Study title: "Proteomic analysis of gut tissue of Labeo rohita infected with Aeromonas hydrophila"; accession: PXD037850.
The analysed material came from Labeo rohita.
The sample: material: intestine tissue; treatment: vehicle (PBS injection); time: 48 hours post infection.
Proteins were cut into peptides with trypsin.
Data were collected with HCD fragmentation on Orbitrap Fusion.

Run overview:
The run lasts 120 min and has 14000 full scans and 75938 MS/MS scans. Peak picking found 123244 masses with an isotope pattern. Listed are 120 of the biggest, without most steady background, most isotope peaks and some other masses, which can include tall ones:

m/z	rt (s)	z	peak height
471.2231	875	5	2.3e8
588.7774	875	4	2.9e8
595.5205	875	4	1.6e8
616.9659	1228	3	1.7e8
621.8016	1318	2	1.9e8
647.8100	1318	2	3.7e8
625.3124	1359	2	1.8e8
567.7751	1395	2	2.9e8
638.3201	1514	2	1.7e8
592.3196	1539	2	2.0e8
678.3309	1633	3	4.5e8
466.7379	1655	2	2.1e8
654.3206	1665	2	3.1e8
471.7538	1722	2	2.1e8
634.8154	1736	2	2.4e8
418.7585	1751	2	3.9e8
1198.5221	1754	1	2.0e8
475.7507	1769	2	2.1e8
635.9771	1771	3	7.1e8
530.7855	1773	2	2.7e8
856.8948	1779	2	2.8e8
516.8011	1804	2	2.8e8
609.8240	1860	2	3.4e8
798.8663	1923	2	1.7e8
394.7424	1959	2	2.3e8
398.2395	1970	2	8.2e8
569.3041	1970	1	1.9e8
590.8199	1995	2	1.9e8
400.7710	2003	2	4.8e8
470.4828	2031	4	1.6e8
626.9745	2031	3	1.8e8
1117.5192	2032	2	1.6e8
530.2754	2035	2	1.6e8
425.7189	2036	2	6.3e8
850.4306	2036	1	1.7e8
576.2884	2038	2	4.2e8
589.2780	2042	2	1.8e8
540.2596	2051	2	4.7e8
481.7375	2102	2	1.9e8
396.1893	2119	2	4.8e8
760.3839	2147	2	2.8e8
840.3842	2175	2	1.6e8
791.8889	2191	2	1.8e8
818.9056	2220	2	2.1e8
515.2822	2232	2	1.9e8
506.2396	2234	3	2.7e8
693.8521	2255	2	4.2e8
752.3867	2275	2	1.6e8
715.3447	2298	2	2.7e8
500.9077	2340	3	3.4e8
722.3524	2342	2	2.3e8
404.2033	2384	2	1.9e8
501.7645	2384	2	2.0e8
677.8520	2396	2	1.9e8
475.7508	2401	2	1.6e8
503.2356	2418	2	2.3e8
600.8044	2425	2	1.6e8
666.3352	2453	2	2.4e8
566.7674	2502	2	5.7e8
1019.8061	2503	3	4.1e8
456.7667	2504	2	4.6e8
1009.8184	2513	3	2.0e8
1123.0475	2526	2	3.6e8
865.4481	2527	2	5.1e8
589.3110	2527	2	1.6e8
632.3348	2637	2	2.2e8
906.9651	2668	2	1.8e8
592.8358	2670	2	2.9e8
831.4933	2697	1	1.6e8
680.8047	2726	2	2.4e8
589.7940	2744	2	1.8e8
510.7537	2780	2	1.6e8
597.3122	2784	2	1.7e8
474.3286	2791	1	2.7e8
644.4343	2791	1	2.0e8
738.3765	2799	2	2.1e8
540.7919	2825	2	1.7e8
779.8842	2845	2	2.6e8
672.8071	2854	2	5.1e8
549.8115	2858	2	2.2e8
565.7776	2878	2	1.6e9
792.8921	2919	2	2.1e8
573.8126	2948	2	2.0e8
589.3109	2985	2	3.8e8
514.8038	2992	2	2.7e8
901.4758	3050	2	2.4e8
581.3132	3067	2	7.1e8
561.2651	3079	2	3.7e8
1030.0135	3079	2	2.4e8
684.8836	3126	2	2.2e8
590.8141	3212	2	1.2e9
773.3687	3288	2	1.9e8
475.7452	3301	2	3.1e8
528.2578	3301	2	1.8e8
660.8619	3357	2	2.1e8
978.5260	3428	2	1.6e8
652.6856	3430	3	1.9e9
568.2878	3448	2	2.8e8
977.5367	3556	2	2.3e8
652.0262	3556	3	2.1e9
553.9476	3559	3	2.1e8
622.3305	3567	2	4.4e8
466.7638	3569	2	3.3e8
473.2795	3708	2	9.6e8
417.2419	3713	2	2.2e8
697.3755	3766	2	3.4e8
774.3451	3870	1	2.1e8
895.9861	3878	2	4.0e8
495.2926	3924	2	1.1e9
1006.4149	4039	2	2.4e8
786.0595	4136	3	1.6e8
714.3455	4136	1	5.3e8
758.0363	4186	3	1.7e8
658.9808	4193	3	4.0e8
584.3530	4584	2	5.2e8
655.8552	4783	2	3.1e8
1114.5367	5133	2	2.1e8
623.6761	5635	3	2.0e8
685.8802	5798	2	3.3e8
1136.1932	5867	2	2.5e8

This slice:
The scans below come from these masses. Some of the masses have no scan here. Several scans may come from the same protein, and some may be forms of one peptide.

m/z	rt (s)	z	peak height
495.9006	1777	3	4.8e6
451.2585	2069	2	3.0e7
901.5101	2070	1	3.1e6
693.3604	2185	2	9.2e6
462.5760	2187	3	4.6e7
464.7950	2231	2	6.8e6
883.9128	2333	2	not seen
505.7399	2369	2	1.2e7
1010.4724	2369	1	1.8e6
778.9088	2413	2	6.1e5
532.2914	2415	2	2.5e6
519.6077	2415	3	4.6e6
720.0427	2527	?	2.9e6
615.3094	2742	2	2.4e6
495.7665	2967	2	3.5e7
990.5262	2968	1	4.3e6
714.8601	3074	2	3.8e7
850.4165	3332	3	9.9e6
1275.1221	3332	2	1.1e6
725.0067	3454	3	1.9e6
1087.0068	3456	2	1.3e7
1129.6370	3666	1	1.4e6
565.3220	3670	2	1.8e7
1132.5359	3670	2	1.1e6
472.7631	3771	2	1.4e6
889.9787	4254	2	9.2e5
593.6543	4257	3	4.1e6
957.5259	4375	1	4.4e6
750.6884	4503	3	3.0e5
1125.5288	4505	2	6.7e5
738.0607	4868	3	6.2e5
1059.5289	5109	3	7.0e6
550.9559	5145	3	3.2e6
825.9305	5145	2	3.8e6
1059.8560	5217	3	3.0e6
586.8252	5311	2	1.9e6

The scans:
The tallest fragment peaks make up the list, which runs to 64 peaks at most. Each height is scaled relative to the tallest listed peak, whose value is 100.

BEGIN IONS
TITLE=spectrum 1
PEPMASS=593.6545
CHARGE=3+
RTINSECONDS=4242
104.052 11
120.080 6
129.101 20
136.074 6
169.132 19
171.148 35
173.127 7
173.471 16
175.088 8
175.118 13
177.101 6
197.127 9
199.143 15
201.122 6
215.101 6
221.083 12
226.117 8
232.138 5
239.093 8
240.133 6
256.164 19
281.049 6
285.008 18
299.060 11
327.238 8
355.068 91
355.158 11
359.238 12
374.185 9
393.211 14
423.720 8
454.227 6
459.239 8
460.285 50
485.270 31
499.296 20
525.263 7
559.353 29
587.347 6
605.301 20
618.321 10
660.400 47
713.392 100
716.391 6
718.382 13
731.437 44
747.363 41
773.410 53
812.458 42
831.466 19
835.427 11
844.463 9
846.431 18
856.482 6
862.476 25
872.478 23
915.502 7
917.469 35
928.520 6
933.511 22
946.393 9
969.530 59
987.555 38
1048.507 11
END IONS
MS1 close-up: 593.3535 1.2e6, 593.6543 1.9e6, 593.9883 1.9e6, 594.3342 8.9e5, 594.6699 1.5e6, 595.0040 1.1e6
Labelled peaks: 175.118 is y1 +R; 359.238 is y3 +AL; 460.285 is y4 +T; 559.353 is y5 +V; 660.400 is y6 +T; 731.437 is y7 +A; 862.476 is y8 +M; 933.511 is y9 +A; 393.211 is b3 +KYT; 618.321 is b5 +PQ; 747.363 is b6 +E; 374.185 is b6++; 846.431 is b7 +V; 423.720 is b7++; 917.469 is b8 +A; 459.239 is b8++; 1048.507 is b9 +M; 844.463 is y8-H2O; 915.502 is y9-H2O; 355.158 is int. PQE; 454.227 is int. PQEV; 525.263 is int. PQEVA; 104.052 is Imm-M; 136.074 is Imm-Y
Interpretation: KYTPQEVAMATVTALR, probability 99%
Source protein: Fructose-bisphosphate aldolase B (H4Q32_021293, A0ABQ8M3J7)
Apparently also in the isolation window: RTGAIVDVPVGEELLGR, charge 3, m/z 594.33; its peaks: 232.138 is y2; 499.296 is b5; 587.347 is y5; 713.392 is b7; 716.391 is y6; 773.410 is y7; 812.458 is b8; 872.478 is y8; 969.530 is y9

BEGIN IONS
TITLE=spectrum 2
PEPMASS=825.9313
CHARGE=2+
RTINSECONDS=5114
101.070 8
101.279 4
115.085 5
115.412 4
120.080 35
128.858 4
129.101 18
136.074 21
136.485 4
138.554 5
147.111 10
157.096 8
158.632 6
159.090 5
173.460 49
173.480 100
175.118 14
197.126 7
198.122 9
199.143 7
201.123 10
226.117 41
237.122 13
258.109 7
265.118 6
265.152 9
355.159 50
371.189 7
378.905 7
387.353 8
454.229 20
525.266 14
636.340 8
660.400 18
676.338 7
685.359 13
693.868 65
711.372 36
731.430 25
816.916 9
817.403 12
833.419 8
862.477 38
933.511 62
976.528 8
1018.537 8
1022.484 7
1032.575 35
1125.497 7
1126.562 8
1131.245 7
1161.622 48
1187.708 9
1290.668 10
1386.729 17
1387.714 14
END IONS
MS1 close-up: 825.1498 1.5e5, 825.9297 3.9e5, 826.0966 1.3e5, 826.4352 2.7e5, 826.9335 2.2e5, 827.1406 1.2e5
Against scan 1, this peptide measures about 128.09 Da lighter. Shared peaks include scan 1's y1, y6, y7, y8 and y9. Shifted by that mass: that scan's b3 to 265.118 (b2 here).
Labelled peaks: 175.118 is y1 +R; 660.400 is y6; 731.430 is y7 +A; 862.477 is y8 +M; 933.511 is y9 +A; 1032.575 is y10 +V; 1161.622 is y11 +E; 1386.729 is y13 +PQ; 693.868 is y13++; 265.118 is b2 +YT; 636.340 is y12-H2O++; 685.359 is y13-NH3++; 237.122 is a2; 816.916 is p-H2O++; 817.403 is p-NH3++; 198.122 is int. PQ-CO; 201.123 is int. TV; 226.117 is int. PQ; 355.159 is int. PQE; 454.229 is int. PQEV; 525.266 is int. PQEVA; 101.070 is Imm-Q; 136.074 is Imm-Y
Interpretation: YTPQEVAMATVTALR, probability 99%
Source protein: Fructose-bisphosphate aldolase B (H4Q32_021293, A0ABQ8M3J7)

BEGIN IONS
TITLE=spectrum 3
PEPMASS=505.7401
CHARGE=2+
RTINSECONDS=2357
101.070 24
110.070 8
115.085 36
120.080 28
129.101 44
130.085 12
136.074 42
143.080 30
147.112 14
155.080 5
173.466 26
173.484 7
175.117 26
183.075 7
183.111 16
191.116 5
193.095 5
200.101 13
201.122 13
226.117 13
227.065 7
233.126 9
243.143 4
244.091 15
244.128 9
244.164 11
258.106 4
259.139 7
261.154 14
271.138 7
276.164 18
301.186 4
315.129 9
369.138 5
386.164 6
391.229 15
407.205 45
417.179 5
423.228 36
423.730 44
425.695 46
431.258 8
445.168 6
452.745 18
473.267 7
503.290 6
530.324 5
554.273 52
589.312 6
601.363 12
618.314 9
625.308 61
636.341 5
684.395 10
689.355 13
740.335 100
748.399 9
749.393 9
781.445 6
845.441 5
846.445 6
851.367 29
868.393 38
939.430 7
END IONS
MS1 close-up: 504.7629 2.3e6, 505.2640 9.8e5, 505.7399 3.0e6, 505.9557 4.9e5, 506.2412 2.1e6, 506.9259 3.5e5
Labelled peaks: 175.117 is y1 +R; 276.164 is y2 +T; 407.205 is y3 +M; 554.273 is y4 +F; 625.308 is y5 +A; 740.335 is y6 +D; 868.393 is y7 +Q; 939.430 is y8 +A; 143.080 is b2 +AA; 271.138 is b3 +Q; 386.164 is b4 +D; 259.139 is y2-NH3; 851.367 is y7-NH3; 425.695 is y7-H2O++; 369.138 is b4-NH3; 115.085 is a2; 243.143 is a3; 200.101 is int. AQ; 244.091 is int. QD; 315.129 is int. AQD; 101.070 is Imm-Q; 120.080 is Imm-F
Interpretation: AAQDAFMTR, probability 99%
Source protein: Fructose-bisphosphate aldolase B (H4Q32_021293, A0ABQ8M3J7)
Apparently also in the isolation window: YPM[Oxidation]AVGLNK, charge 2, m/z 504.76; its peaks: 147.112 is y1; 261.154 is y2; 431.258 is y4; 530.324 is y5; 601.363 is y6; 748.399 is y7

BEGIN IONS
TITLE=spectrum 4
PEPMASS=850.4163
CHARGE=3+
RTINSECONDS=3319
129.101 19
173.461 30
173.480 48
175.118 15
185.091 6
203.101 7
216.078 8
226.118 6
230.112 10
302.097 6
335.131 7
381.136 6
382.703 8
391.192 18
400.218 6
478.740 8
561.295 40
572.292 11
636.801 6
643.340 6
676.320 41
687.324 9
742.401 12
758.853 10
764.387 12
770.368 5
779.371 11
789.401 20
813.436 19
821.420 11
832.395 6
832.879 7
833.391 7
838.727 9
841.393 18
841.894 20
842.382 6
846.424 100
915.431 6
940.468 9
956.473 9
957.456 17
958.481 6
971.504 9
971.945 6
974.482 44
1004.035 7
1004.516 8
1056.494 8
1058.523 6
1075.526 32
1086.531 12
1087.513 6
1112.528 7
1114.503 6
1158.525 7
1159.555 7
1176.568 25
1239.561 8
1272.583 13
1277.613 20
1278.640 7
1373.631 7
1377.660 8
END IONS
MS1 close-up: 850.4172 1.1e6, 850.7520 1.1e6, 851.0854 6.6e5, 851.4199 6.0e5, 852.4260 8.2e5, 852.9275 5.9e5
Labelled peaks: 175.118 is y1 +R; 391.192 is y3 +SE; 561.295 is y5 +GL; 676.320 is y6 +D; 789.401 is y7 +L; 846.424 is y8 +G; 974.482 is y9 +Q; 1075.526 is y10 +T; 1176.568 is y11 +T; 1277.613 is y12 +T; 400.218 is b4; 572.292 is b6 +TA; 742.401 is b8 +GL; 813.436 is b9 +A; 971.504 is b11 +GT; 1086.531 is b12 +D; 1272.583 is b14 +GE; 636.801 is b14++; 1373.631 is b15 +T; 687.324 is b15++; 956.473 is y9-H2O; 957.456 is y9-NH3; 478.740 is y9-H2O++; 1159.555 is y11-NH3; 779.371 is b17-H2O++; 185.091 is int. TT-H2O; 203.101 is int. TT; 230.112 is int. TQ; 302.097 is int. DGE
Interpretation: VDKGTAGLAGTDGETTTQGLDGLSER, probability 99%
Source protein: Fructose-bisphosphate aldolase B (H4Q32_021293, A0ABQ8M3J7)

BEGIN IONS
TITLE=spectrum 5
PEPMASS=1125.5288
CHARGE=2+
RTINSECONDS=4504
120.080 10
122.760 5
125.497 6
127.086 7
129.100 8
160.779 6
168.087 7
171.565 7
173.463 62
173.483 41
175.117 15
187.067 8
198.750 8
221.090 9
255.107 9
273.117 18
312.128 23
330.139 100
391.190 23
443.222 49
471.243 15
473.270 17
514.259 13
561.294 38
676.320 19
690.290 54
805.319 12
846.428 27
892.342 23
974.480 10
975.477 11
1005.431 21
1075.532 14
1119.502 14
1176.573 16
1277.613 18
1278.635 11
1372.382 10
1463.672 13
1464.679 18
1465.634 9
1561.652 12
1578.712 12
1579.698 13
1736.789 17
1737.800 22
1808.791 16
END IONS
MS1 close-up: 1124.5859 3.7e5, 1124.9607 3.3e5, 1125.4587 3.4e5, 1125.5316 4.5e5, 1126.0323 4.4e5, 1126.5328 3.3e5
Relative to scan 4, this peptide measures about 299.18 Da lighter. Shared peaks include scan 4's y3, y5, y6, y8, y9, y10, y11 and y12. Moved by the same mass: that scan's b8 to 443.222 (b5 here), b9 to 514.259 (b6 here).
Labelled peaks: 175.117 is y1 +R; 391.190 is y3 +SE; 561.294 is y5 +GL; 676.320 is y6 +D; 846.428 is y8 +GL; 974.480 is y9 +Q; 1075.532 is y10 +T; 1176.573 is y11 +T; 1277.613 is y12 +T; 1463.672 is y14 +GE; 1578.712 is y15 +D; 1736.789 is y17 +GT; 273.117 is b3 +[Carbamyl]-GTA; 330.139 is b4 +G; 443.222 is b5 +L; 514.259 is b6 +A; 255.107 is b3-H2O; 312.128 is b4-H2O; 975.477 is y9 isotope; 1464.679 is y14 isotope; 1737.800 is y17 isotope
Interpretation: [Carbamyl]-GTAGLAGTDGETTTQGLDGLSER, probability 90%
Source protein: Fructose-bisphosphate aldolase B (H4Q32_021293, A0ABQ8M3J7)

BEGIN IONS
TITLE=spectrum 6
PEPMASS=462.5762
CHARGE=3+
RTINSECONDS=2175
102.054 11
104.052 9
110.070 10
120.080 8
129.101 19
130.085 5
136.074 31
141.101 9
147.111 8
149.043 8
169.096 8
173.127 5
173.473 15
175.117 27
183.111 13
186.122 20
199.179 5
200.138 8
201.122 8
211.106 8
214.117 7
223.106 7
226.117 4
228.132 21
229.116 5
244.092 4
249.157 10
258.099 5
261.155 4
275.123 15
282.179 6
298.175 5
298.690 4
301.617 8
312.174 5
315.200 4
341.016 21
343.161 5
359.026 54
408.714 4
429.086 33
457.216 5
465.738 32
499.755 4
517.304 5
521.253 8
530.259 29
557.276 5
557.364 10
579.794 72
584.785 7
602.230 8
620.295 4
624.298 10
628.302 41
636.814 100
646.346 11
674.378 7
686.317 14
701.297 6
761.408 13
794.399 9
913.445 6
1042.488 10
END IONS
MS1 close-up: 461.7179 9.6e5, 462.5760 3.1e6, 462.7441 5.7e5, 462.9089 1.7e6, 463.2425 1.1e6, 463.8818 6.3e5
Labelled peaks: 175.117 is y1 +R; 408.714 is y6++; 465.738 is y7++ +N; 530.259 is y8++ +E; 579.794 is y9++ +V; 636.814 is y10++ +N; 228.132 is b2 +IN; 557.276 is y4-NH3; 686.317 is y5-NH3; 913.445 is y7-NH3; 1042.488 is y8-NH3; 521.253 is y8-H2O++; 628.302 is y10-NH3++; 211.106 is b2-NH3; 794.399 is b7-H2O; 200.138 is a2; 186.122 is int. NV-CO; 201.122 is int. VE-CO; 214.117 is int. NV; 229.116 is int. VE; 244.092 is int. EN; 343.161 is int. NVE; 102.054 is Imm-E
Interpretation: INVENIEENRR, probability 99%
Source protein: Fructose-bisphosphate aldolase B (H4Q32_021293, A0ABQ8M3J7)

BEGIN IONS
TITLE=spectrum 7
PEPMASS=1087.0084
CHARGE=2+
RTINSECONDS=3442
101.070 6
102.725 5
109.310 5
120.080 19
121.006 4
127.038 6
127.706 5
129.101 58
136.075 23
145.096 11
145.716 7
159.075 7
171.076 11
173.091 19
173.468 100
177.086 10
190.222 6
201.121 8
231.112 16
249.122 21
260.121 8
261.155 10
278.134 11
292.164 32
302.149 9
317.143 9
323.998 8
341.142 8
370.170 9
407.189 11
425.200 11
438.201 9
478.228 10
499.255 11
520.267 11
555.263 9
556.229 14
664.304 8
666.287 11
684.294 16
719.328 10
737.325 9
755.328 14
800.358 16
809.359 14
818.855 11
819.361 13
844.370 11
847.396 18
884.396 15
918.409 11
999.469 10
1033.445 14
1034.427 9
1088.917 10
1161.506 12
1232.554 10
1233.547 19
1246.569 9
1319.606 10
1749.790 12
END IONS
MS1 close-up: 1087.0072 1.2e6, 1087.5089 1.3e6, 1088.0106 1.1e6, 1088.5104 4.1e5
Labelled peaks: 177.086 is y2 +AS; 278.134 is y3 +T; 425.200 is y4 +F; 478.228 is b4; 719.328 is b7 +PSG; 847.396 is b8 +Q; 1033.445 is b10 +AD; 1161.506 is b11 +Q; 1232.554 is b12 +A; 1319.606 is b13 +S; 260.121 is y3-H2O; 407.189 is y4-H2O; 520.267 is y5-H2O; 809.359 is b16-H2O++; 159.075 is a2; 317.143 is int. STQ; 370.170 is int. PSGQ; 101.070 is Imm-Q; 120.080 is Imm-F; 136.075 is Imm-Y
Interpretation: GEYKPSGQADQASTQSLFTAS, probability 99%
Source protein: Fructose-bisphosphate aldolase B (H4Q32_021293, A0ABQ8M3J7)

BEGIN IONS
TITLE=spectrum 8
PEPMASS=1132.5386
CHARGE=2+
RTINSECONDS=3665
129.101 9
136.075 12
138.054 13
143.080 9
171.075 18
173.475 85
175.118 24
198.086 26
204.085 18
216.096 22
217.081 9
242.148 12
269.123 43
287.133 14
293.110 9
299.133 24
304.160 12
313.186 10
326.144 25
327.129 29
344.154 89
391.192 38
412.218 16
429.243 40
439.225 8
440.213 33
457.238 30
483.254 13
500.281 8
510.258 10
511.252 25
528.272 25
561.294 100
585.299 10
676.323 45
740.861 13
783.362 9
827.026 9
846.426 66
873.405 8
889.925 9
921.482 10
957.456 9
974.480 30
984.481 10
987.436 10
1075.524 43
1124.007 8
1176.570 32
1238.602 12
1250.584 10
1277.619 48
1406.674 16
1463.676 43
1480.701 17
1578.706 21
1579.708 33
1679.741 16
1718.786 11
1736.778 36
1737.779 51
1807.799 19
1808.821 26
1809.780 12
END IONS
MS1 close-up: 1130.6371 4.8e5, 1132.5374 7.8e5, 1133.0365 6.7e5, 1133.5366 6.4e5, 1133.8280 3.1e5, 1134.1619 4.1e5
Labelled peaks: 175.118 is y1 +R; 304.160 is y2 +E; 391.192 is y3 +S; 561.294 is y5 +GL; 676.323 is y6 +D; 846.426 is y8 +GL; 974.480 is y9 +Q; 1075.524 is y10 +T; 1176.570 is y11 +T; 1277.619 is y12 +T; 1406.674 is y13 +E; 1463.676 is y14 +G; 1578.706 is y15 +D; 1679.741 is y16 +T; 1736.778 is y17 +G; 1807.799 is y18 +A; 216.096 is b2 +[Carbamidomethyl]-GT; 287.133 is b3 +A; 344.154 is b4 +G; 457.238 is b5 +L; 528.272 is b6 +A; 585.299 is b7 +G; 987.436 is b11; 957.456 is y9-NH3; 1718.786 is y17-H2O; 198.086 is b2-H2O; 269.123 is b3-H2O; 326.144 is b4-H2O; 439.225 is b5-H2O; 510.258 is b6-H2O; 783.362 is b9-H2O; 429.243 is a5; 500.281 is a6; 1124.007 is p-NH3++; 217.081 is int. TD; 242.148 is int. AGL; 313.186 is int. AGLA; 1579.708 is y15 isotope; 1737.779 is y17 isotope
Interpretation: [Carbamidomethyl]-GTAGLAGTDGETTTQGLDGLSER, probability 35%; none of these, probability 65%
Source protein: Fructose-bisphosphate aldolase B (H4Q32_021293, A0ABQ8M3J7), if the peptide is right

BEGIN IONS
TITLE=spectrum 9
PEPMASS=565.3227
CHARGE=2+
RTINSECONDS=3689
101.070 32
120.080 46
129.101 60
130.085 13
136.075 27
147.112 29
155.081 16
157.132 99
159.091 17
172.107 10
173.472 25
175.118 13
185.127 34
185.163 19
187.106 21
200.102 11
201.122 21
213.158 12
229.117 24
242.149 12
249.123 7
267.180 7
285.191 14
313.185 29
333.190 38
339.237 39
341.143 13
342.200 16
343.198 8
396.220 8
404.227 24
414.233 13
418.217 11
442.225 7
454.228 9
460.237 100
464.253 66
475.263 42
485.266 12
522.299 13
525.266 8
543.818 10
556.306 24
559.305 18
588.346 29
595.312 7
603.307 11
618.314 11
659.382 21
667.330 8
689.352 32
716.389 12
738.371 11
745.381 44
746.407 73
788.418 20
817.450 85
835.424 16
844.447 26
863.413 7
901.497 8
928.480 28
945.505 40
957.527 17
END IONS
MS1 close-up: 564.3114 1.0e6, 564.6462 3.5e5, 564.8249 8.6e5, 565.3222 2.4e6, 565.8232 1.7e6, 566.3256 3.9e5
Labelled peaks: 147.112 is y1 +K; 333.190 is y2 +W; 404.227 is y3 +A; 475.263 is y4 +A; 588.346 is y5 +L; 659.382 is y6 +A; 746.407 is y7 +S; 817.450 is y8 +A; 945.505 is y9 +Q; 185.127 is b2 +AL; 313.185 is b3 +Q; 129.101 is y1-H2O; 130.085 is y1-NH3; 928.480 is y9-NH3; 464.253 is y9-H2O++; 454.228 is b5-NH3; 525.266 is b6-NH3; 157.132 is a2; 285.191 is a3; 172.107 is int. QA-CO; 200.102 is int. QA; 242.149 is int. LQ; 101.070 is Imm-Q; 159.091 is Imm-W
Interpretation: ALQASALAAWK, probability 99%
Source protein: Fructose-bisphosphate aldolase B (H4Q32_021293, A0ABQ8M3J7)

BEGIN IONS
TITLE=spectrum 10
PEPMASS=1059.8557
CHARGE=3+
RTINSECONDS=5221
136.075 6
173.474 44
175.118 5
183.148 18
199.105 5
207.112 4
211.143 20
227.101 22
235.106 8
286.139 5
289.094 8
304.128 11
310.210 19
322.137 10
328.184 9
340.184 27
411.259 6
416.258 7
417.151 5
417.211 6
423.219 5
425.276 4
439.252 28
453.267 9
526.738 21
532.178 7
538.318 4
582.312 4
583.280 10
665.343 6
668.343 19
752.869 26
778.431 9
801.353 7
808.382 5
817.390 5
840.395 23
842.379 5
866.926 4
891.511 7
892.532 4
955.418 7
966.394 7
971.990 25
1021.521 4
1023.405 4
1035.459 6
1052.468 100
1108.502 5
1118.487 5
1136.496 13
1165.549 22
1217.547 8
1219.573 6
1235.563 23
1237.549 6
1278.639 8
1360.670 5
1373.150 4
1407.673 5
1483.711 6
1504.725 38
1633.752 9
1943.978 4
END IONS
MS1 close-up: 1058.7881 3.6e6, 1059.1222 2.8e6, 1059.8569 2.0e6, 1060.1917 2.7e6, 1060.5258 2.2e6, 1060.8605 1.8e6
Labelled peaks: 175.118 is y1 +R; 416.258 is y3 +LQ; 668.343 is y5 +HD; 840.395 is y7 +GD; 955.418 is y8 +D; 1052.468 is y9 +P; 526.738 is y9++; 1165.549 is y10 +L; 583.280 is y10++; 1278.639 is y11 +I; 1407.673 is y12 +E; 1504.725 is y13 +P; 752.869 is y13++; 1633.752 is y14 +E; 817.390 is y14++; 866.926 is y15++ +V; 971.990 is y17++ +PI; 1021.521 is y18++ +V; 235.106 is b2 +YA; 322.137 is b3 +S; 966.394 is b8; 1023.405 is b9 +G; 1136.496 is b10 +L; 1235.563 is b11 +V; 808.382 is y14-H2O++; 304.128 is b3-H2O; 417.211 is b4-H2O; 1118.487 is b10-H2O; 1217.547 is b11-H2O; 207.112 is a2; 1108.502 is a10; 183.148 is int. PI-CO; 199.105 is int. EP-CO; 211.143 is int. PI; 227.101 is int. EP; 286.139 is int. N[Deamidated]GL; 289.094 is int. C[Carbamidomethyl]Q; 310.210 is int. LVP; 340.184 is int. PEI; 417.151 is int. C[Carbamidomethyl]QQ; 439.252 is int. PIVE; 453.267 is int. PEIL; 532.178 is int. C[Carbamidomethyl]QQN[Deamidated]; 665.343 is int. PIVEPE; 136.075 is Imm-Y
Interpretation: YASIC[Carbamidomethyl]QQN[Deamidated]GLVPIVEPEILPDGDHDLQR, probability 95%
Source protein: Fructose-bisphosphate aldolase B (H4Q32_021293, A0ABQ8M3J7)

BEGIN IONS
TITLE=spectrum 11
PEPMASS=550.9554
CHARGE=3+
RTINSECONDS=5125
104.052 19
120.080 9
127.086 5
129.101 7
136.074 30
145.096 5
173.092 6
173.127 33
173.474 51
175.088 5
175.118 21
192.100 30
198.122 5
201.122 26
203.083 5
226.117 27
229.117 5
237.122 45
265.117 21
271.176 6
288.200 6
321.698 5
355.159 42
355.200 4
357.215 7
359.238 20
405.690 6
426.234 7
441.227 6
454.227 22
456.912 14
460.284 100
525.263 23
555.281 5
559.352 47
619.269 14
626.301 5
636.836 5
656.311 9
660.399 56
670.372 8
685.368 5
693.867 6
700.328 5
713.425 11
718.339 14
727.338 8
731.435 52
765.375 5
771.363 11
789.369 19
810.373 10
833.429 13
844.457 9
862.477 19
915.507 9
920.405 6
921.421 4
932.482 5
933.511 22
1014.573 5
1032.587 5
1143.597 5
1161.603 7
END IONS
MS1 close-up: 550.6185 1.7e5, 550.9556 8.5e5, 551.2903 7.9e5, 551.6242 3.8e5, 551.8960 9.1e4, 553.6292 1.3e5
Same neutral mass as scan 2, at another charge and at about the same time. Recurring here: that scan's b2, y1, y6, y7, y8, y9, y10 and y13++.
Labelled peaks: 175.118 is y1 +R; 288.200 is y2 +L; 359.238 is y3 +A; 460.284 is y4 +T; 559.352 is y5 +V; 660.399 is y6 +T; 731.435 is y7 +A; 862.477 is y8 +M; 933.511 is y9 +A; 1032.587 is y10 +V; 693.867 is y13++ +PQE; 265.117 is b2 +YT; 619.269 is b5 +PQE; 718.339 is b6 +V; 789.369 is b7 +A; 920.405 is b8 +M; 271.176 is y2-NH3; 321.698 is y6-H2O++; 713.425 is y7-H2O; 357.215 is y7-H2O++; 844.457 is y8-H2O; 915.507 is y9-H2O; 1014.573 is y10-H2O; 636.836 is y12-NH3++; 700.328 is b6-H2O; 771.363 is b7-H2O; 237.122 is a2; 145.096 is int. AT-CO; 173.092 is int. AT; 173.127 is int. TV-CO; 175.088 is int. AM-CO; 198.122 is int. PQ-CO; 201.122 is int. TV; 203.083 is int. AM; 226.117 is int. PQ; 229.117 is int. EV; 355.159 is int. PQE; 454.227 is int. PQEV; 525.263 is int. PQEVA; 104.052 is Imm-M; 136.074 is Imm-Y
Interpretation: YTPQEVAMATVTALR, probability 99%
Source protein: Fructose-bisphosphate aldolase B (H4Q32_021293, A0ABQ8M3J7)

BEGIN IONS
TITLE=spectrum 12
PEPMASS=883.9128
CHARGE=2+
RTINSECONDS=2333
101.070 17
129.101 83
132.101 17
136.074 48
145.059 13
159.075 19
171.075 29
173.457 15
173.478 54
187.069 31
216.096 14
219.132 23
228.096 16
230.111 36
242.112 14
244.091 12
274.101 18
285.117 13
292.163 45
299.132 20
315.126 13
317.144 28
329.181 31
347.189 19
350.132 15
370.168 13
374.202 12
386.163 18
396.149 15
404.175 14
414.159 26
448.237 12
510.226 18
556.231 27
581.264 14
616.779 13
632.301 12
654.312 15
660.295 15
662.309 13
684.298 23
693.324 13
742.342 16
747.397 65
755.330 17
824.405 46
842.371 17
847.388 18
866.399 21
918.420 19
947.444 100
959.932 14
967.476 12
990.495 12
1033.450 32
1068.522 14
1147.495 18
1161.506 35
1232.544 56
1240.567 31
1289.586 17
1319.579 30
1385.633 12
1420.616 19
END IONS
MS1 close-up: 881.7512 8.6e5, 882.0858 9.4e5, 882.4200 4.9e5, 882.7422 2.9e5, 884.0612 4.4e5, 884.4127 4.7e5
Relative to scan 7, the neutral mass is about 406.19 Da lighter. The peaks in common include that scan's b8, b10, b11, b12 and b13.
Labelled peaks: 132.101 is y1 +L; 219.132 is y2 +S; 347.189 is y3 +Q; 448.237 is y4 +T; 1289.586 is y13; 187.069 is b2 +GE; 350.132 is b3 +Y; 662.309 is b6 +KPS; 847.388 is b8 +GQ; 918.420 is b9 +A; 1033.450 is b10 +D; 1161.506 is b11 +Q; 581.264 is b11++; 1232.544 is b12 +A; 616.779 is b12++; 1319.579 is b13 +S; 660.295 is b13++; 1420.616 is b14 +T; 329.181 is y3-H2O; 159.075 is a2; 242.112 is int. PSG; 299.132 is int. STQ-H2O; 315.126 is int. QAD; 317.144 is int. STQ; 370.168 is int. PSGQ; 386.163 is int. ADQA; 404.175 is int. STQS; 556.231 is int. PSGQAD; 101.070 is Imm-Q; 136.074 is Imm-Y
Interpretation: GEYKPSGQADQASTQSL, probability 99%
Source protein: Fructose-bisphosphate aldolase B (H4Q32_021293, A0ABQ8M3J7)

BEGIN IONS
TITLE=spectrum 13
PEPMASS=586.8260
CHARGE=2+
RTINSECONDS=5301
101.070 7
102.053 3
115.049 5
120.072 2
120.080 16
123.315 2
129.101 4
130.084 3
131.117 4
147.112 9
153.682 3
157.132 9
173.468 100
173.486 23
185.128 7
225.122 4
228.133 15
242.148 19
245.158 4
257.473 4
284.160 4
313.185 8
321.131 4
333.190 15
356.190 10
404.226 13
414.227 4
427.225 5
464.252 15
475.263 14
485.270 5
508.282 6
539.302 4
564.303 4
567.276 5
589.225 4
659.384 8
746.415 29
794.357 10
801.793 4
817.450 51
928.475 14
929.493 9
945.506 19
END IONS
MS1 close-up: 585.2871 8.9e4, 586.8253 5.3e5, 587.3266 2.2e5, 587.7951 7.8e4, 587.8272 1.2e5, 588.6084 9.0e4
Relative to scan 9, this peptide measures about 43.01 Da heavier. Shared peaks include that scan's y1, y2, y3, y4, y6, y7, y8 and y9. Moved by the same mass: that scan's b2 to 228.133, b3 to 356.190.
Labelled peaks: 147.112 is y1 +K; 333.190 is y2 +W; 404.226 is y3 +A; 475.263 is y4 +A; 659.384 is y6 +AL; 746.415 is y7 +S; 817.450 is y8 +A; 945.506 is y9 +Q; 115.049 is b1 +[Carbamyl]-A; 228.133 is b2 +L; 356.190 is b3 +Q; 427.225 is b4 +A; 129.101 is y1-H2O; 130.084 is y1-NH3; 928.475 is y9-NH3; 464.252 is y9-H2O++; 157.132 is int. AL-CO; 185.128 is int. AL; 242.148 is int. LQ; 313.185 is int. LQA; 101.070 is Imm-Q
Interpretation: [Carbamyl]-ALQASALAAWK, probability 85%; none of these, probability 15%
Source protein: Fructose-bisphosphate aldolase B (H4Q32_021293, A0ABQ8M3J7)

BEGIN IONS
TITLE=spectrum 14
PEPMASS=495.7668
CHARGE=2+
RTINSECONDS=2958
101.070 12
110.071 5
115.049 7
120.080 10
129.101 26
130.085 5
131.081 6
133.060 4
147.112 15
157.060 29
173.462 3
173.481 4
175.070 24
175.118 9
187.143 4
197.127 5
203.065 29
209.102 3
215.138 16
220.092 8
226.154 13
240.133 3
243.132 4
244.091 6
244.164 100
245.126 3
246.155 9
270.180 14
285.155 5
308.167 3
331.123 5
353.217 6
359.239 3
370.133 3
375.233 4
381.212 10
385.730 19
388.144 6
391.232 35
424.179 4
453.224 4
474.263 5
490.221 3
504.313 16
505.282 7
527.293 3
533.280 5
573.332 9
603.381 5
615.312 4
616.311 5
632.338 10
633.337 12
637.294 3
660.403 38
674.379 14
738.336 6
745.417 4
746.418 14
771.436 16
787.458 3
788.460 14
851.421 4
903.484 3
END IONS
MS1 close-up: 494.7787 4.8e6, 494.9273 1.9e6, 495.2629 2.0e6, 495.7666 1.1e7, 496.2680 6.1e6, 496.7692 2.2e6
Labelled peaks: 147.112 is y1 +K; 244.164 is y2 +P; 391.232 is y3 +F; 504.313 is y4 +L; 603.381 is y5 +V; 660.403 is y6 +G; 788.460 is y7 +Q; 903.484 is y8 +D; 203.065 is b2 +SD; 331.123 is b3 +Q; 388.144 is b4 +G; 129.101 is y1-H2O; 130.085 is y1-NH3; 226.154 is y2-H2O; 771.436 is y7-NH3; 370.133 is b4-H2O; 175.070 is a2; 244.091 is int. DQ; 245.126 is int. FP; 270.180 is int. GVL; 285.155 is int. QGV; 101.070 is Imm-Q; 120.080 is Imm-F
Interpretation: SDQGVLFPK, probability 99%
Source protein: Fructose-bisphosphate aldolase B (H4Q32_021293, A0ABQ8M3J7)

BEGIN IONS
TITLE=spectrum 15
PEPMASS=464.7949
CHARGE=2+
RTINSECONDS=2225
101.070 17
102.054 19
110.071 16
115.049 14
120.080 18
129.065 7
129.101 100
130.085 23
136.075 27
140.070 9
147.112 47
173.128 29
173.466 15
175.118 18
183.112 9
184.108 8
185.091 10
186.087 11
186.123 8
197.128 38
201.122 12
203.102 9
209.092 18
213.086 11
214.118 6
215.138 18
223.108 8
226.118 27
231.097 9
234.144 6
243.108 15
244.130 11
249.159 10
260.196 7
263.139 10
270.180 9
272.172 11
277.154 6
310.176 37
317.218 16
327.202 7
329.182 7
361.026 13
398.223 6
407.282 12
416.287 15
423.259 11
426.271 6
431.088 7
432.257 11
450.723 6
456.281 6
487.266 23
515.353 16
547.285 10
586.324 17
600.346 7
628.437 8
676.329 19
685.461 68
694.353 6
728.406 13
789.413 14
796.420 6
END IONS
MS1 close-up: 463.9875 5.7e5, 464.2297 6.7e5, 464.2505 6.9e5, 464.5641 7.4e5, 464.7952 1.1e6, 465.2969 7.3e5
Labelled peaks: 147.112 is y1 +K; 260.196 is y2 +I; 317.218 is y3 +G; 416.287 is y4 +V; 515.353 is y5 +V; 628.437 is y6 +I; 685.461 is y7 +G; 407.282 is y8++ +K; 244.130 is b2 +DK; 129.101 is y1-H2O; 130.085 is y1-NH3; 226.118 is b2-H2O; 456.281 is p-NH3++; 270.180 is int. GIV
Interpretation: DKGIVVGIK, probability 99%
Source protein: Fructose-bisphosphate aldolase B (H4Q32_021293, A0ABQ8M3J7)
Apparently also in the isolation window: ELETELEDERK, charge 3, m/z 464.23; its peaks: 432.257 is y3; 547.285 is y4; 676.329 is y5; 789.413 is y6

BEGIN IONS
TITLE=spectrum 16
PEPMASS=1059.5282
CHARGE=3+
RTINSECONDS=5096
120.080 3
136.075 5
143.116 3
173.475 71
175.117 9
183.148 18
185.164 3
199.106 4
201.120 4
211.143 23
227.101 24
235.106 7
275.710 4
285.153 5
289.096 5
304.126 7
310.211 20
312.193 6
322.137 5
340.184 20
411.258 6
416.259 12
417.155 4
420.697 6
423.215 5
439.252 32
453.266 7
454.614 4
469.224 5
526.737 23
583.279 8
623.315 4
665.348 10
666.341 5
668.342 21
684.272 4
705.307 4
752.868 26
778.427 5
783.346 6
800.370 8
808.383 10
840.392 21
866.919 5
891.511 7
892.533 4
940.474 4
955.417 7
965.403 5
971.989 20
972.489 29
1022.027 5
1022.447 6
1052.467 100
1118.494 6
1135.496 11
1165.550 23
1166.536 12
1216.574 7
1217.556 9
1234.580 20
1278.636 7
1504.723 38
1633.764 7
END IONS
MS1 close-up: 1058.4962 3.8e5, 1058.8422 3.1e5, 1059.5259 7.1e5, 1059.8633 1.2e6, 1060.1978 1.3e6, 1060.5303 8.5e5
Against scan 10, the neutral mass is about 0.98 Da lighter. The peaks in common include scan 10's y10, y10++, y11, y13, y13++, y14, y15++ and y17++. Shifted by that mass: that scan's b8 to 965.403, b11 to 1234.580.
Labelled peaks: 175.117 is y1 +R; 416.259 is y3 +LQ; 668.342 is y5 +HD; 840.392 is y7 +GD; 420.697 is y7++; 955.417 is y8 +D; 1052.467 is y9 +P; 526.737 is y9++; 1165.550 is y10 +L; 583.279 is y10++; 1278.636 is y11 +I; 1504.723 is y13 +PE; 752.868 is y13++; 1633.764 is y14 +E; 866.919 is y15++ +V; 971.989 is y17++ +PI; 235.106 is b2 +YA; 322.137 is b3 +S; 965.403 is b8; 1234.580 is b11 +GLV; 808.383 is y14-H2O++; 304.126 is b3-H2O; 1118.494 is b10-NH3; 1216.574 is b11-H2O; 1217.556 is b11-NH3; 183.148 is int. PI-CO; 199.106 is int. EP-CO; 201.120 is int. SI; 211.143 is int. PI; 227.101 is int. EP; 285.153 is int. NGL; 289.096 is int. C[Carbamidomethyl]Q; 310.211 is int. LVP; 340.184 is int. PEI; 417.155 is int. C[Carbamidomethyl]QQ; 439.252 is int. PIVE; 453.266 is int. PEIL; 469.224 is int. EPEI; 665.348 is int. PIVEPE; 136.075 is Imm-Y; 972.489 is y17++ isotope
Interpretation: YASIC[Carbamidomethyl]QQNGLVPIVEPEILPDGDHDLQR, probability 99%
Source protein: Fructose-bisphosphate aldolase B (H4Q32_021293, A0ABQ8M3J7)

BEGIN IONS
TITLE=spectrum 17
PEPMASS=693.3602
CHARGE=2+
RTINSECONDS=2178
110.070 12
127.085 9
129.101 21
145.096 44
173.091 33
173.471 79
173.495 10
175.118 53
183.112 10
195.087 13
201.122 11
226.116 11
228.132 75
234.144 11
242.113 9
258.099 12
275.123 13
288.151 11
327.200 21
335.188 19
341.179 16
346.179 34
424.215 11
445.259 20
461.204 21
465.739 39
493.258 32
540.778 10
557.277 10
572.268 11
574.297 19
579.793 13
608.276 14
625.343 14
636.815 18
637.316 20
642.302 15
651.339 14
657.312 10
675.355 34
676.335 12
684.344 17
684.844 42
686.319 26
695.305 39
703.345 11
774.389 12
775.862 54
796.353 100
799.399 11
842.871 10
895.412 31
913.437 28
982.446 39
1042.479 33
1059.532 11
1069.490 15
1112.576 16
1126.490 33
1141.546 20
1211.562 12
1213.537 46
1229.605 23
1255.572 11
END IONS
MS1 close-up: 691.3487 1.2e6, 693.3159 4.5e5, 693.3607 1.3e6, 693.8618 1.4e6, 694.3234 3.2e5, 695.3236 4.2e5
The same neutral mass as scan 6, in a different charge state and at about the same time. Shared peaks include scan 6's b2, y1, y7++, y9++ and y10++.
Labelled peaks: 175.118 is y1 +R; 445.259 is y3 +NR; 574.297 is y4 +E; 703.345 is y5 +E; 465.739 is y7++ +NI; 579.793 is y9++ +VE; 636.815 is y10++ +N; 228.132 is b2 +IN; 327.200 is b3 +V; 557.277 is y4-NH3; 686.319 is y5-NH3; 799.399 is y6-NH3; 913.437 is y7-NH3; 1042.479 is y8-NH3; 1141.546 is y9-NH3; 684.344 is p-H2O++; 684.844 is p-NH3++; 637.316 is y10++ isotope
Interpretation: INVENIEENRR, probability 99%
Source protein: Fructose-bisphosphate aldolase B (H4Q32_021293, A0ABQ8M3J7)

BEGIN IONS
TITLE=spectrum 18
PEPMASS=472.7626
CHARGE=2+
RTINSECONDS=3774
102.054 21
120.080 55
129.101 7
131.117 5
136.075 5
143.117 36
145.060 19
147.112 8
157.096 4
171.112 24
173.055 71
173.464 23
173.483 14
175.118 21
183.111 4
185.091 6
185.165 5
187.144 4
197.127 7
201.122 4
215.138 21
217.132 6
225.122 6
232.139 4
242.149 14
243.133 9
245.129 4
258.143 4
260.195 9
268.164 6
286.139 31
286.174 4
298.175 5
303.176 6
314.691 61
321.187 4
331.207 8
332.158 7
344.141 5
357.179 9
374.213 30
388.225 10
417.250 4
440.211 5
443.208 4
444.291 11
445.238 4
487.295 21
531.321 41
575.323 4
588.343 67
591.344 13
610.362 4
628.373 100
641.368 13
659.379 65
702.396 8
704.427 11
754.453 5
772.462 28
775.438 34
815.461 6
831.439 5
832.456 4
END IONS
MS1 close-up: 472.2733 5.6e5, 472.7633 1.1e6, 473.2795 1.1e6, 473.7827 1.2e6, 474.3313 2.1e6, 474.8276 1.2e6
Labelled peaks: 175.118 is y1 +R; 303.176 is y2 +Q; 374.213 is y3 +A; 487.295 is y4 +I; 588.343 is y5 +T; 659.379 is y6 +A; 772.462 is y7 +L; 173.055 is b1 +[Carbamyl]-E; 286.139 is b2 +L; 357.179 is b3 +A; 641.368 is y6-H2O; 321.187 is y6-H2O++; 754.453 is y7-H2O; 440.211 is b4-H2O; 145.060 is a1; 258.143 is a2; 268.164 is int. LAT-H2O; 286.174 is int. LAT; 102.054 is Imm-E
Interpretation: [Carbamyl]-ELATIAQR, probability 90%
Source protein: Fructose-bisphosphate aldolase B (H4Q32_021293, A0ABQ8M3J7)

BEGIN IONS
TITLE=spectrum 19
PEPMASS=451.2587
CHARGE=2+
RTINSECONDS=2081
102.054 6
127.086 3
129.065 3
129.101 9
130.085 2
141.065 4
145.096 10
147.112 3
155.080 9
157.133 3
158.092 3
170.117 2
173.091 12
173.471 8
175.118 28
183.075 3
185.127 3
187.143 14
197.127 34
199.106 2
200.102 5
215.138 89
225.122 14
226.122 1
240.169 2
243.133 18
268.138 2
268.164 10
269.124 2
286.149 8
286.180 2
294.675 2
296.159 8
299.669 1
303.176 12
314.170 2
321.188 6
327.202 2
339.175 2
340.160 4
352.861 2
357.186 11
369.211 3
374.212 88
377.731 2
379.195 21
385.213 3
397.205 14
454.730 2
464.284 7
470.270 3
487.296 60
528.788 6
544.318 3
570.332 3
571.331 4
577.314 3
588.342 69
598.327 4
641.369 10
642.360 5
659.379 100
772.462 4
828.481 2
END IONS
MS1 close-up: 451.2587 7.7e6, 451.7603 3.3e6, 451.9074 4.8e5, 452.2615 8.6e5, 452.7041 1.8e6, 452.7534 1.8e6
Relative to scan 18, the neutral mass is about 43.01 Da lighter. Shared peaks include scan 18's y1, y2, y3, y4, y5, y6 and y7. Moved by the same mass: scan 18's b2 to 243.133, b3 to 314.170.
Labelled peaks: 175.118 is y1 +R; 303.176 is y2 +Q; 374.212 is y3 +A; 487.296 is y4 +I; 588.342 is y5 +T; 294.675 is y5++; 659.379 is y6 +A; 772.462 is y7 +L; 243.133 is b2 +EL; 314.170 is b3 +A; 158.092 is y1-NH3; 286.149 is y2-NH3; 357.186 is y3-NH3; 470.270 is y4-NH3; 570.332 is y5-H2O; 641.369 is y6-H2O; 321.188 is y6-H2O++; 377.731 is y7-H2O++; 225.122 is b2-H2O; 296.159 is b3-H2O; 397.205 is b4-H2O; 102.054 is a1; 215.138 is a2; 145.096 is int. AT-CO; 155.080 is int. AT-H2O; 157.133 is int. LA-CO; 173.091 is int. AT; 185.127 is int. LA; 200.102 is int. AQ
Interpretation: ELATIAQR, probability 99%
Source protein: Fructose-bisphosphate aldolase B (H4Q32_021293, A0ABQ8M3J7)

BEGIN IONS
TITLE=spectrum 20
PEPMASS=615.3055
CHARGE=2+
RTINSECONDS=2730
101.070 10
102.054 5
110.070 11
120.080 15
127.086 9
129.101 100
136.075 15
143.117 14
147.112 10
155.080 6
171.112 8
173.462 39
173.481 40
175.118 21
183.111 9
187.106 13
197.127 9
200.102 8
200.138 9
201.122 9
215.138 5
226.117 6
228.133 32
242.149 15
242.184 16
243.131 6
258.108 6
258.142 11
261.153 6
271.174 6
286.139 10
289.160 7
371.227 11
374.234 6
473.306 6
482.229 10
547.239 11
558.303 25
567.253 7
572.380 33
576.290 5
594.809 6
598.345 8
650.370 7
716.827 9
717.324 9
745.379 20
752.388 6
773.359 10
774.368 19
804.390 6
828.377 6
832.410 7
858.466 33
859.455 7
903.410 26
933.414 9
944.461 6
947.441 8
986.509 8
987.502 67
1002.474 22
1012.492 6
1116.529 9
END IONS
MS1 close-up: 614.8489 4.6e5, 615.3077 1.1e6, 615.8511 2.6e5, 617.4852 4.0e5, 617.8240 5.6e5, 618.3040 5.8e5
Against scan 17, the neutral mass is about 156.11 Da lighter. Recurring here: that scan's b2 and y1. Moved by the same mass: scan 17's y5 to 547.239 (y4 here).
Labelled peaks: 175.118 is y1 +R; 289.160 is y2 +N; 547.239 is y4 +EE; 774.368 is y6 +NI; 903.410 is y7 +E; 1002.474 is y8 +V; 1116.529 is y9 +N; 228.133 is b2 +IN; 200.138 is a2; 102.054 is Imm-E
Interpretation: INVENIEENR, probability 90%
Source protein: Fructose-bisphosphate aldolase B (H4Q32_021293, A0ABQ8M3J7)

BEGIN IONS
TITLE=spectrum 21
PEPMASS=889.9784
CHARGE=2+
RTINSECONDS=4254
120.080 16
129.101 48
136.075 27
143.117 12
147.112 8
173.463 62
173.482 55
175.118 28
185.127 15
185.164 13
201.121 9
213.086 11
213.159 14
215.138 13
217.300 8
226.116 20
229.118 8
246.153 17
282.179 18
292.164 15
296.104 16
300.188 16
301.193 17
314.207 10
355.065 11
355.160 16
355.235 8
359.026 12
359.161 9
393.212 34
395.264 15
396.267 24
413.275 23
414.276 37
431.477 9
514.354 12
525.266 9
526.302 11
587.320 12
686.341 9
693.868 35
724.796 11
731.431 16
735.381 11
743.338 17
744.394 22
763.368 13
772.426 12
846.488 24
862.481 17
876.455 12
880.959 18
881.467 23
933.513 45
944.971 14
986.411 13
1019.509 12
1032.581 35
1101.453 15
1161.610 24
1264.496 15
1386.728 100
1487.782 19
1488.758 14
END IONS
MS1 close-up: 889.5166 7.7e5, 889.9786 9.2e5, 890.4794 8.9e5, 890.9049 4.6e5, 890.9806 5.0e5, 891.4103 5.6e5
Same neutral mass as scan 1, in a different charge state and at about the same time. Recurring here: scan 1's b3, y1, y7, y8 and y9.
Labelled peaks: 175.118 is y1 +R; 731.431 is y7; 862.481 is y8 +M; 933.513 is y9 +A; 1032.581 is y10 +V; 1161.610 is y11 +E; 1386.728 is y13 +PQ; 693.868 is y13++; 1487.782 is y14 +T; 744.394 is y14++; 292.164 is b2 +KY; 393.212 is b3 +T; 735.381 is y14-H2O++; 880.959 is p-H2O++; 881.467 is p-NH3++; 355.160 is int. PQE; 525.266 is int. PQEVA; 136.075 is Imm-Y
Interpretation: KYTPQEVAMATVTALR, probability 99%
Source protein: Fructose-bisphosphate aldolase B (H4Q32_021293, A0ABQ8M3J7)

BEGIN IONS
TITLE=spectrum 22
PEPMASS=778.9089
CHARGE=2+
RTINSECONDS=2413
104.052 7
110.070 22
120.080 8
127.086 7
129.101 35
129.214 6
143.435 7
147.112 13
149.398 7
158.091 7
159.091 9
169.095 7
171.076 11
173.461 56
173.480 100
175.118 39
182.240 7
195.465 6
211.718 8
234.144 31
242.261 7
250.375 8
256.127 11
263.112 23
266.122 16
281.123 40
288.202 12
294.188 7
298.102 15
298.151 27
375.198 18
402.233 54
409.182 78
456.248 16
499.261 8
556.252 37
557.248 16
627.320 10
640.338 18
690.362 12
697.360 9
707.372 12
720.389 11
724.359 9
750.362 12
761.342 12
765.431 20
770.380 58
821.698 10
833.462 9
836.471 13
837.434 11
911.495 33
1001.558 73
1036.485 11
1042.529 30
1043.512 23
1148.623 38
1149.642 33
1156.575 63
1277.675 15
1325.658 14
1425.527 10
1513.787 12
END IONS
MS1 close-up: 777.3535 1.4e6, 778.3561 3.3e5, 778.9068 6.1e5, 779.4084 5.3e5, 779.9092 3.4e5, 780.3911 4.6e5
Labelled peaks: 147.112 is y1 +K; 720.389 is y6; 833.462 is y7 +L; 1001.558 is y9 +PA; 1148.623 is y10 +F; 707.372 is y12++ +HQ; 281.123 is b2 +[Acetyl]-TH; 409.182 is b3 +Q; 556.252 is b4 +F; 837.434 is b7 +PAL; 129.101 is y1-H2O; 263.112 is b2-H2O; 770.380 is p-NH3++; 110.070 is Imm-H; 120.080 is Imm-F
Interpretation: [Acetyl]-THQFPALSTEQKK, probability 99%
Source protein: Fructose-bisphosphate aldolase B (H4Q32_021293, A0ABQ8M3J7)
Apparently also in the isolation window: RPISADSAIMNPASK, charge 2, m/z 779.41; its peaks: 234.144 is y2; 402.233 is y4; 640.338 is b6; 911.495 is b9; 1042.529 is b10; 1156.575 is b11

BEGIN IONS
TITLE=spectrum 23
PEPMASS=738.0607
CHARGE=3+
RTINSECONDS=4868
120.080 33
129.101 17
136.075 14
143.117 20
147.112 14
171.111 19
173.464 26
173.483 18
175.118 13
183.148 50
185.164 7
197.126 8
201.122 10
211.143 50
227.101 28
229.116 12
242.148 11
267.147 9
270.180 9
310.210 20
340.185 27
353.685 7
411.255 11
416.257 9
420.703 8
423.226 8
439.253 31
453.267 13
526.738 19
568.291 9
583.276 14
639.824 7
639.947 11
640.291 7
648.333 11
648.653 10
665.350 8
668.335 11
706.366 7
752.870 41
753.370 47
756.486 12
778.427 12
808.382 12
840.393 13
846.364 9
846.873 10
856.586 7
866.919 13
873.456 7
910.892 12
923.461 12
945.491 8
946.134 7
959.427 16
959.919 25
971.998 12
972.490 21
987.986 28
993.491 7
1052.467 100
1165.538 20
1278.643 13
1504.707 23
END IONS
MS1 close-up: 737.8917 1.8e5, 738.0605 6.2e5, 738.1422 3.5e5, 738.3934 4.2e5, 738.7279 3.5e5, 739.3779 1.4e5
Against scan 16, the neutral mass is about 964.40 Da lighter. The peaks in common include scan 16's y9++, y10, y10++, y11, y13, y13++, y15++ and y17++. Moved by the same mass: that scan's b11 to 270.180 (b3 here).
Labelled peaks: 175.118 is y1 +R; 416.257 is y3 +LQ; 668.335 is y5 +HD; 840.393 is y7 +GD; 420.703 is y7++; 1052.467 is y9 +PD; 526.738 is y9++; 1165.538 is y10 +L; 583.276 is y10++; 1278.643 is y11 +I; 639.824 is y11++; 1504.707 is y13 +PE; 752.870 is y13++; 866.919 is y15++ +VE; 923.461 is y16++ +I; 971.998 is y17++ +P; 648.333 is y17+++; 171.111 is b2 +GL; 270.180 is b3 +V; 808.382 is y14-H2O++; 143.117 is a2; 310.210 is int. LVP; 340.185 is int. PEI; 439.253 is int. PIVE; 453.267 is int. PEIL; 665.350 is int. PIVEPE; 753.370 is y13++ isotope
Interpretation: GLVPIVEPEILPDGDHDLQR, probability 99%
Source protein: Fructose-bisphosphate aldolase B (H4Q32_021293, A0ABQ8M3J7)

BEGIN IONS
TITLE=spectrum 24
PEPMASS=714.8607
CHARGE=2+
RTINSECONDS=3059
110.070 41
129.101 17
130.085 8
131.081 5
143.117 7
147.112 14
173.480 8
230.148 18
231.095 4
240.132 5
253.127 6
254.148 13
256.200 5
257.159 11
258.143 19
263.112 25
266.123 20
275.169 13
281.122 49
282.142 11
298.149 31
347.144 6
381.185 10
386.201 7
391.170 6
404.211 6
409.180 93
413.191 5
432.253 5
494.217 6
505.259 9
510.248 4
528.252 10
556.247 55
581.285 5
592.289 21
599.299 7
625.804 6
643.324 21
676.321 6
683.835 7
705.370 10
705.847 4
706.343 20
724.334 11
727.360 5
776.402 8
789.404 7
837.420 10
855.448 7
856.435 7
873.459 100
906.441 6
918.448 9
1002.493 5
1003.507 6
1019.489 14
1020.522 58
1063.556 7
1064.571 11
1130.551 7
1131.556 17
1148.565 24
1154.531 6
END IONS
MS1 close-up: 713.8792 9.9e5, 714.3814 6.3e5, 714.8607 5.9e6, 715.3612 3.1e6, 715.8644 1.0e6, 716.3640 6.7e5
Relative to scan 22, the neutral mass is about 128.10 Da lighter. Shared peaks include that scan's b2, b3, b4, b7 and y1. Moved by the same mass, divided by the ion's charge: scan 22's y6 to 592.289 (y5 here), y7 to 705.370 (y6 here), y9 to 873.459 (y8 here), y10 to 1020.522 (y9 here), y12++ to 643.324 (y11++ here).
Labelled peaks: 147.112 is y1 +K; 275.169 is y2 +Q; 404.211 is y3 +E; 505.259 is y4 +T; 592.289 is y5 +S; 705.370 is y6 +L; 776.402 is y7 +A; 873.459 is y8 +P; 1020.522 is y9 +F; 643.324 is y11++ +HQ; 281.122 is b2 +[Acetyl]-TH; 409.180 is b3 +Q; 556.247 is b4 +F; 724.334 is b6 +PA; 837.420 is b7 +L; 1154.531 is b10 +STE; 129.101 is y1-H2O; 130.085 is y1-NH3; 257.159 is y2-H2O; 258.143 is y2-NH3; 386.201 is y3-H2O; 855.448 is y8-H2O; 856.435 is y8-NH3; 1003.507 is y9-NH3; 1131.556 is y10-NH3; 263.112 is b2-H2O; 391.170 is b3-H2O; 906.441 is b8-H2O; 253.127 is a2; 381.185 is a3; 528.252 is a4; 705.847 is p-H2O++; 706.343 is p-NH3++; 231.095 is int. TE; 266.123 is int. HQ; 413.191 is int. HQF; 599.299 is int. PALSTE; 110.070 is Imm-H
Interpretation: [Acetyl]-THQFPALSTEQK, probability 99%
Source protein: Fructose-bisphosphate aldolase B (H4Q32_021293, A0ABQ8M3J7)

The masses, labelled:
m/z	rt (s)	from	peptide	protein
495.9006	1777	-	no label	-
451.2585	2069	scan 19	ELATIAQR	Fructose-bisphosphate aldolase B (A0ABQ8M3J7)
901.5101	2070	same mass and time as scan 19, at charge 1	ELATIAQR	Fructose-bisphosphate aldolase B (A0ABQ8M3J7)
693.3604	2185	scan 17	INVENIEENRR	Fructose-bisphosphate aldolase B (A0ABQ8M3J7)
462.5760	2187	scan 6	INVENIEENRR	Fructose-bisphosphate aldolase B (A0ABQ8M3J7)
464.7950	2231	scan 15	DKGIVVGIK	Fructose-bisphosphate aldolase B (A0ABQ8M3J7)
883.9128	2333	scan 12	GEYKPSGQADQASTQSL	Fructose-bisphosphate aldolase B (A0ABQ8M3J7)
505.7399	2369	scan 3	AAQDAFMTR	Fructose-bisphosphate aldolase B (A0ABQ8M3J7)
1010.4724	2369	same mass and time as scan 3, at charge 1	AAQDAFMTR	Fructose-bisphosphate aldolase B (A0ABQ8M3J7)
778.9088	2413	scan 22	[Acetyl]-THQFPALSTEQKK	Fructose-bisphosphate aldolase B (A0ABQ8M3J7)
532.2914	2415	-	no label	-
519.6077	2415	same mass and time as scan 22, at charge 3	[Acetyl]-THQFPALSTEQKK	Fructose-bisphosphate aldolase B (A0ABQ8M3J7)
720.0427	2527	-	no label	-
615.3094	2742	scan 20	INVENIEENR	Fructose-bisphosphate aldolase B (A0ABQ8M3J7)
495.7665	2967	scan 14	SDQGVLFPK	Fructose-bisphosphate aldolase B (A0ABQ8M3J7)
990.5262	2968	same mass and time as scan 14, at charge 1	SDQGVLFPK	Fructose-bisphosphate aldolase B (A0ABQ8M3J7)
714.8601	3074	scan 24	[Acetyl]-THQFPALSTEQK	Fructose-bisphosphate aldolase B (A0ABQ8M3J7)
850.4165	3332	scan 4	VDKGTAGLAGTDGETTTQGLDGLSER	Fructose-bisphosphate aldolase B (A0ABQ8M3J7)
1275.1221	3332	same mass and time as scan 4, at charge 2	VDKGTAGLAGTDGETTTQGLDGLSER	Fructose-bisphosphate aldolase B (A0ABQ8M3J7)
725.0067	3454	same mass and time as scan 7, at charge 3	GEYKPSGQADQASTQSLFTAS	Fructose-bisphosphate aldolase B (A0ABQ8M3J7)
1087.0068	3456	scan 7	GEYKPSGQADQASTQSLFTAS	Fructose-bisphosphate aldolase B (A0ABQ8M3J7)
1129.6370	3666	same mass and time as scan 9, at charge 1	ALQASALAAWK	Fructose-bisphosphate aldolase B (A0ABQ8M3J7)
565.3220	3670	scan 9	ALQASALAAWK	Fructose-bisphosphate aldolase B (A0ABQ8M3J7)
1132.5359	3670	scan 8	[Carbamidomethyl]-GTAGLAGTDGETTTQGLDGLSER (only a guess)	Fructose-bisphosphate aldolase B (A0ABQ8M3J7), if the peptide is right
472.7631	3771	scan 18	[Carbamyl]-ELATIAQR	Fructose-bisphosphate aldolase B (A0ABQ8M3J7)
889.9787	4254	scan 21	KYTPQEVAMATVTALR	Fructose-bisphosphate aldolase B (A0ABQ8M3J7)
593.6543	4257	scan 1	KYTPQEVAMATVTALR	Fructose-bisphosphate aldolase B (A0ABQ8M3J7)
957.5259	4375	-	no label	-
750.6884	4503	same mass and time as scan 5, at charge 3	[Carbamyl]-GTAGLAGTDGETTTQGLDGLSER	Fructose-bisphosphate aldolase B (A0ABQ8M3J7)
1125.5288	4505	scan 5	[Carbamyl]-GTAGLAGTDGETTTQGLDGLSER	Fructose-bisphosphate aldolase B (A0ABQ8M3J7)
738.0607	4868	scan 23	GLVPIVEPEILPDGDHDLQR	Fructose-bisphosphate aldolase B (A0ABQ8M3J7)
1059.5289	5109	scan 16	YASIC[Carbamidomethyl]QQNGLVPIVEPEILPDGDHDLQR	Fructose-bisphosphate aldolase B (A0ABQ8M3J7)
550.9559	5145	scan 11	YTPQEVAMATVTALR	Fructose-bisphosphate aldolase B (A0ABQ8M3J7)
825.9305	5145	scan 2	YTPQEVAMATVTALR	Fructose-bisphosphate aldolase B (A0ABQ8M3J7)
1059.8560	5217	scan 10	YASIC[Carbamidomethyl]QQN[Deamidated]GLVPIVEPEILPDGDHDLQR	Fructose-bisphosphate aldolase B (A0ABQ8M3J7)
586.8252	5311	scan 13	[Carbamyl]-ALQASALAAWK	Fructose-bisphosphate aldolase B (A0ABQ8M3J7)

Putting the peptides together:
- Scans 1, 2, 3, 4, 5, 6, 7, 9, 10, 11, 12, 13, 14, 15, 16, 17, 18, 19, 20, 21, 22, 23 and 24: 17 peptides of Fructose-bisphosphate aldolase B (H4Q32_021293, A0ABQ8M3J7). These scans cover residues 2-22, 47-57, 88-96, 100-134, 174-201, 243-258, 305-315, 323-331 and 341-361 of its 364 residues. Scan 8 may belong here too.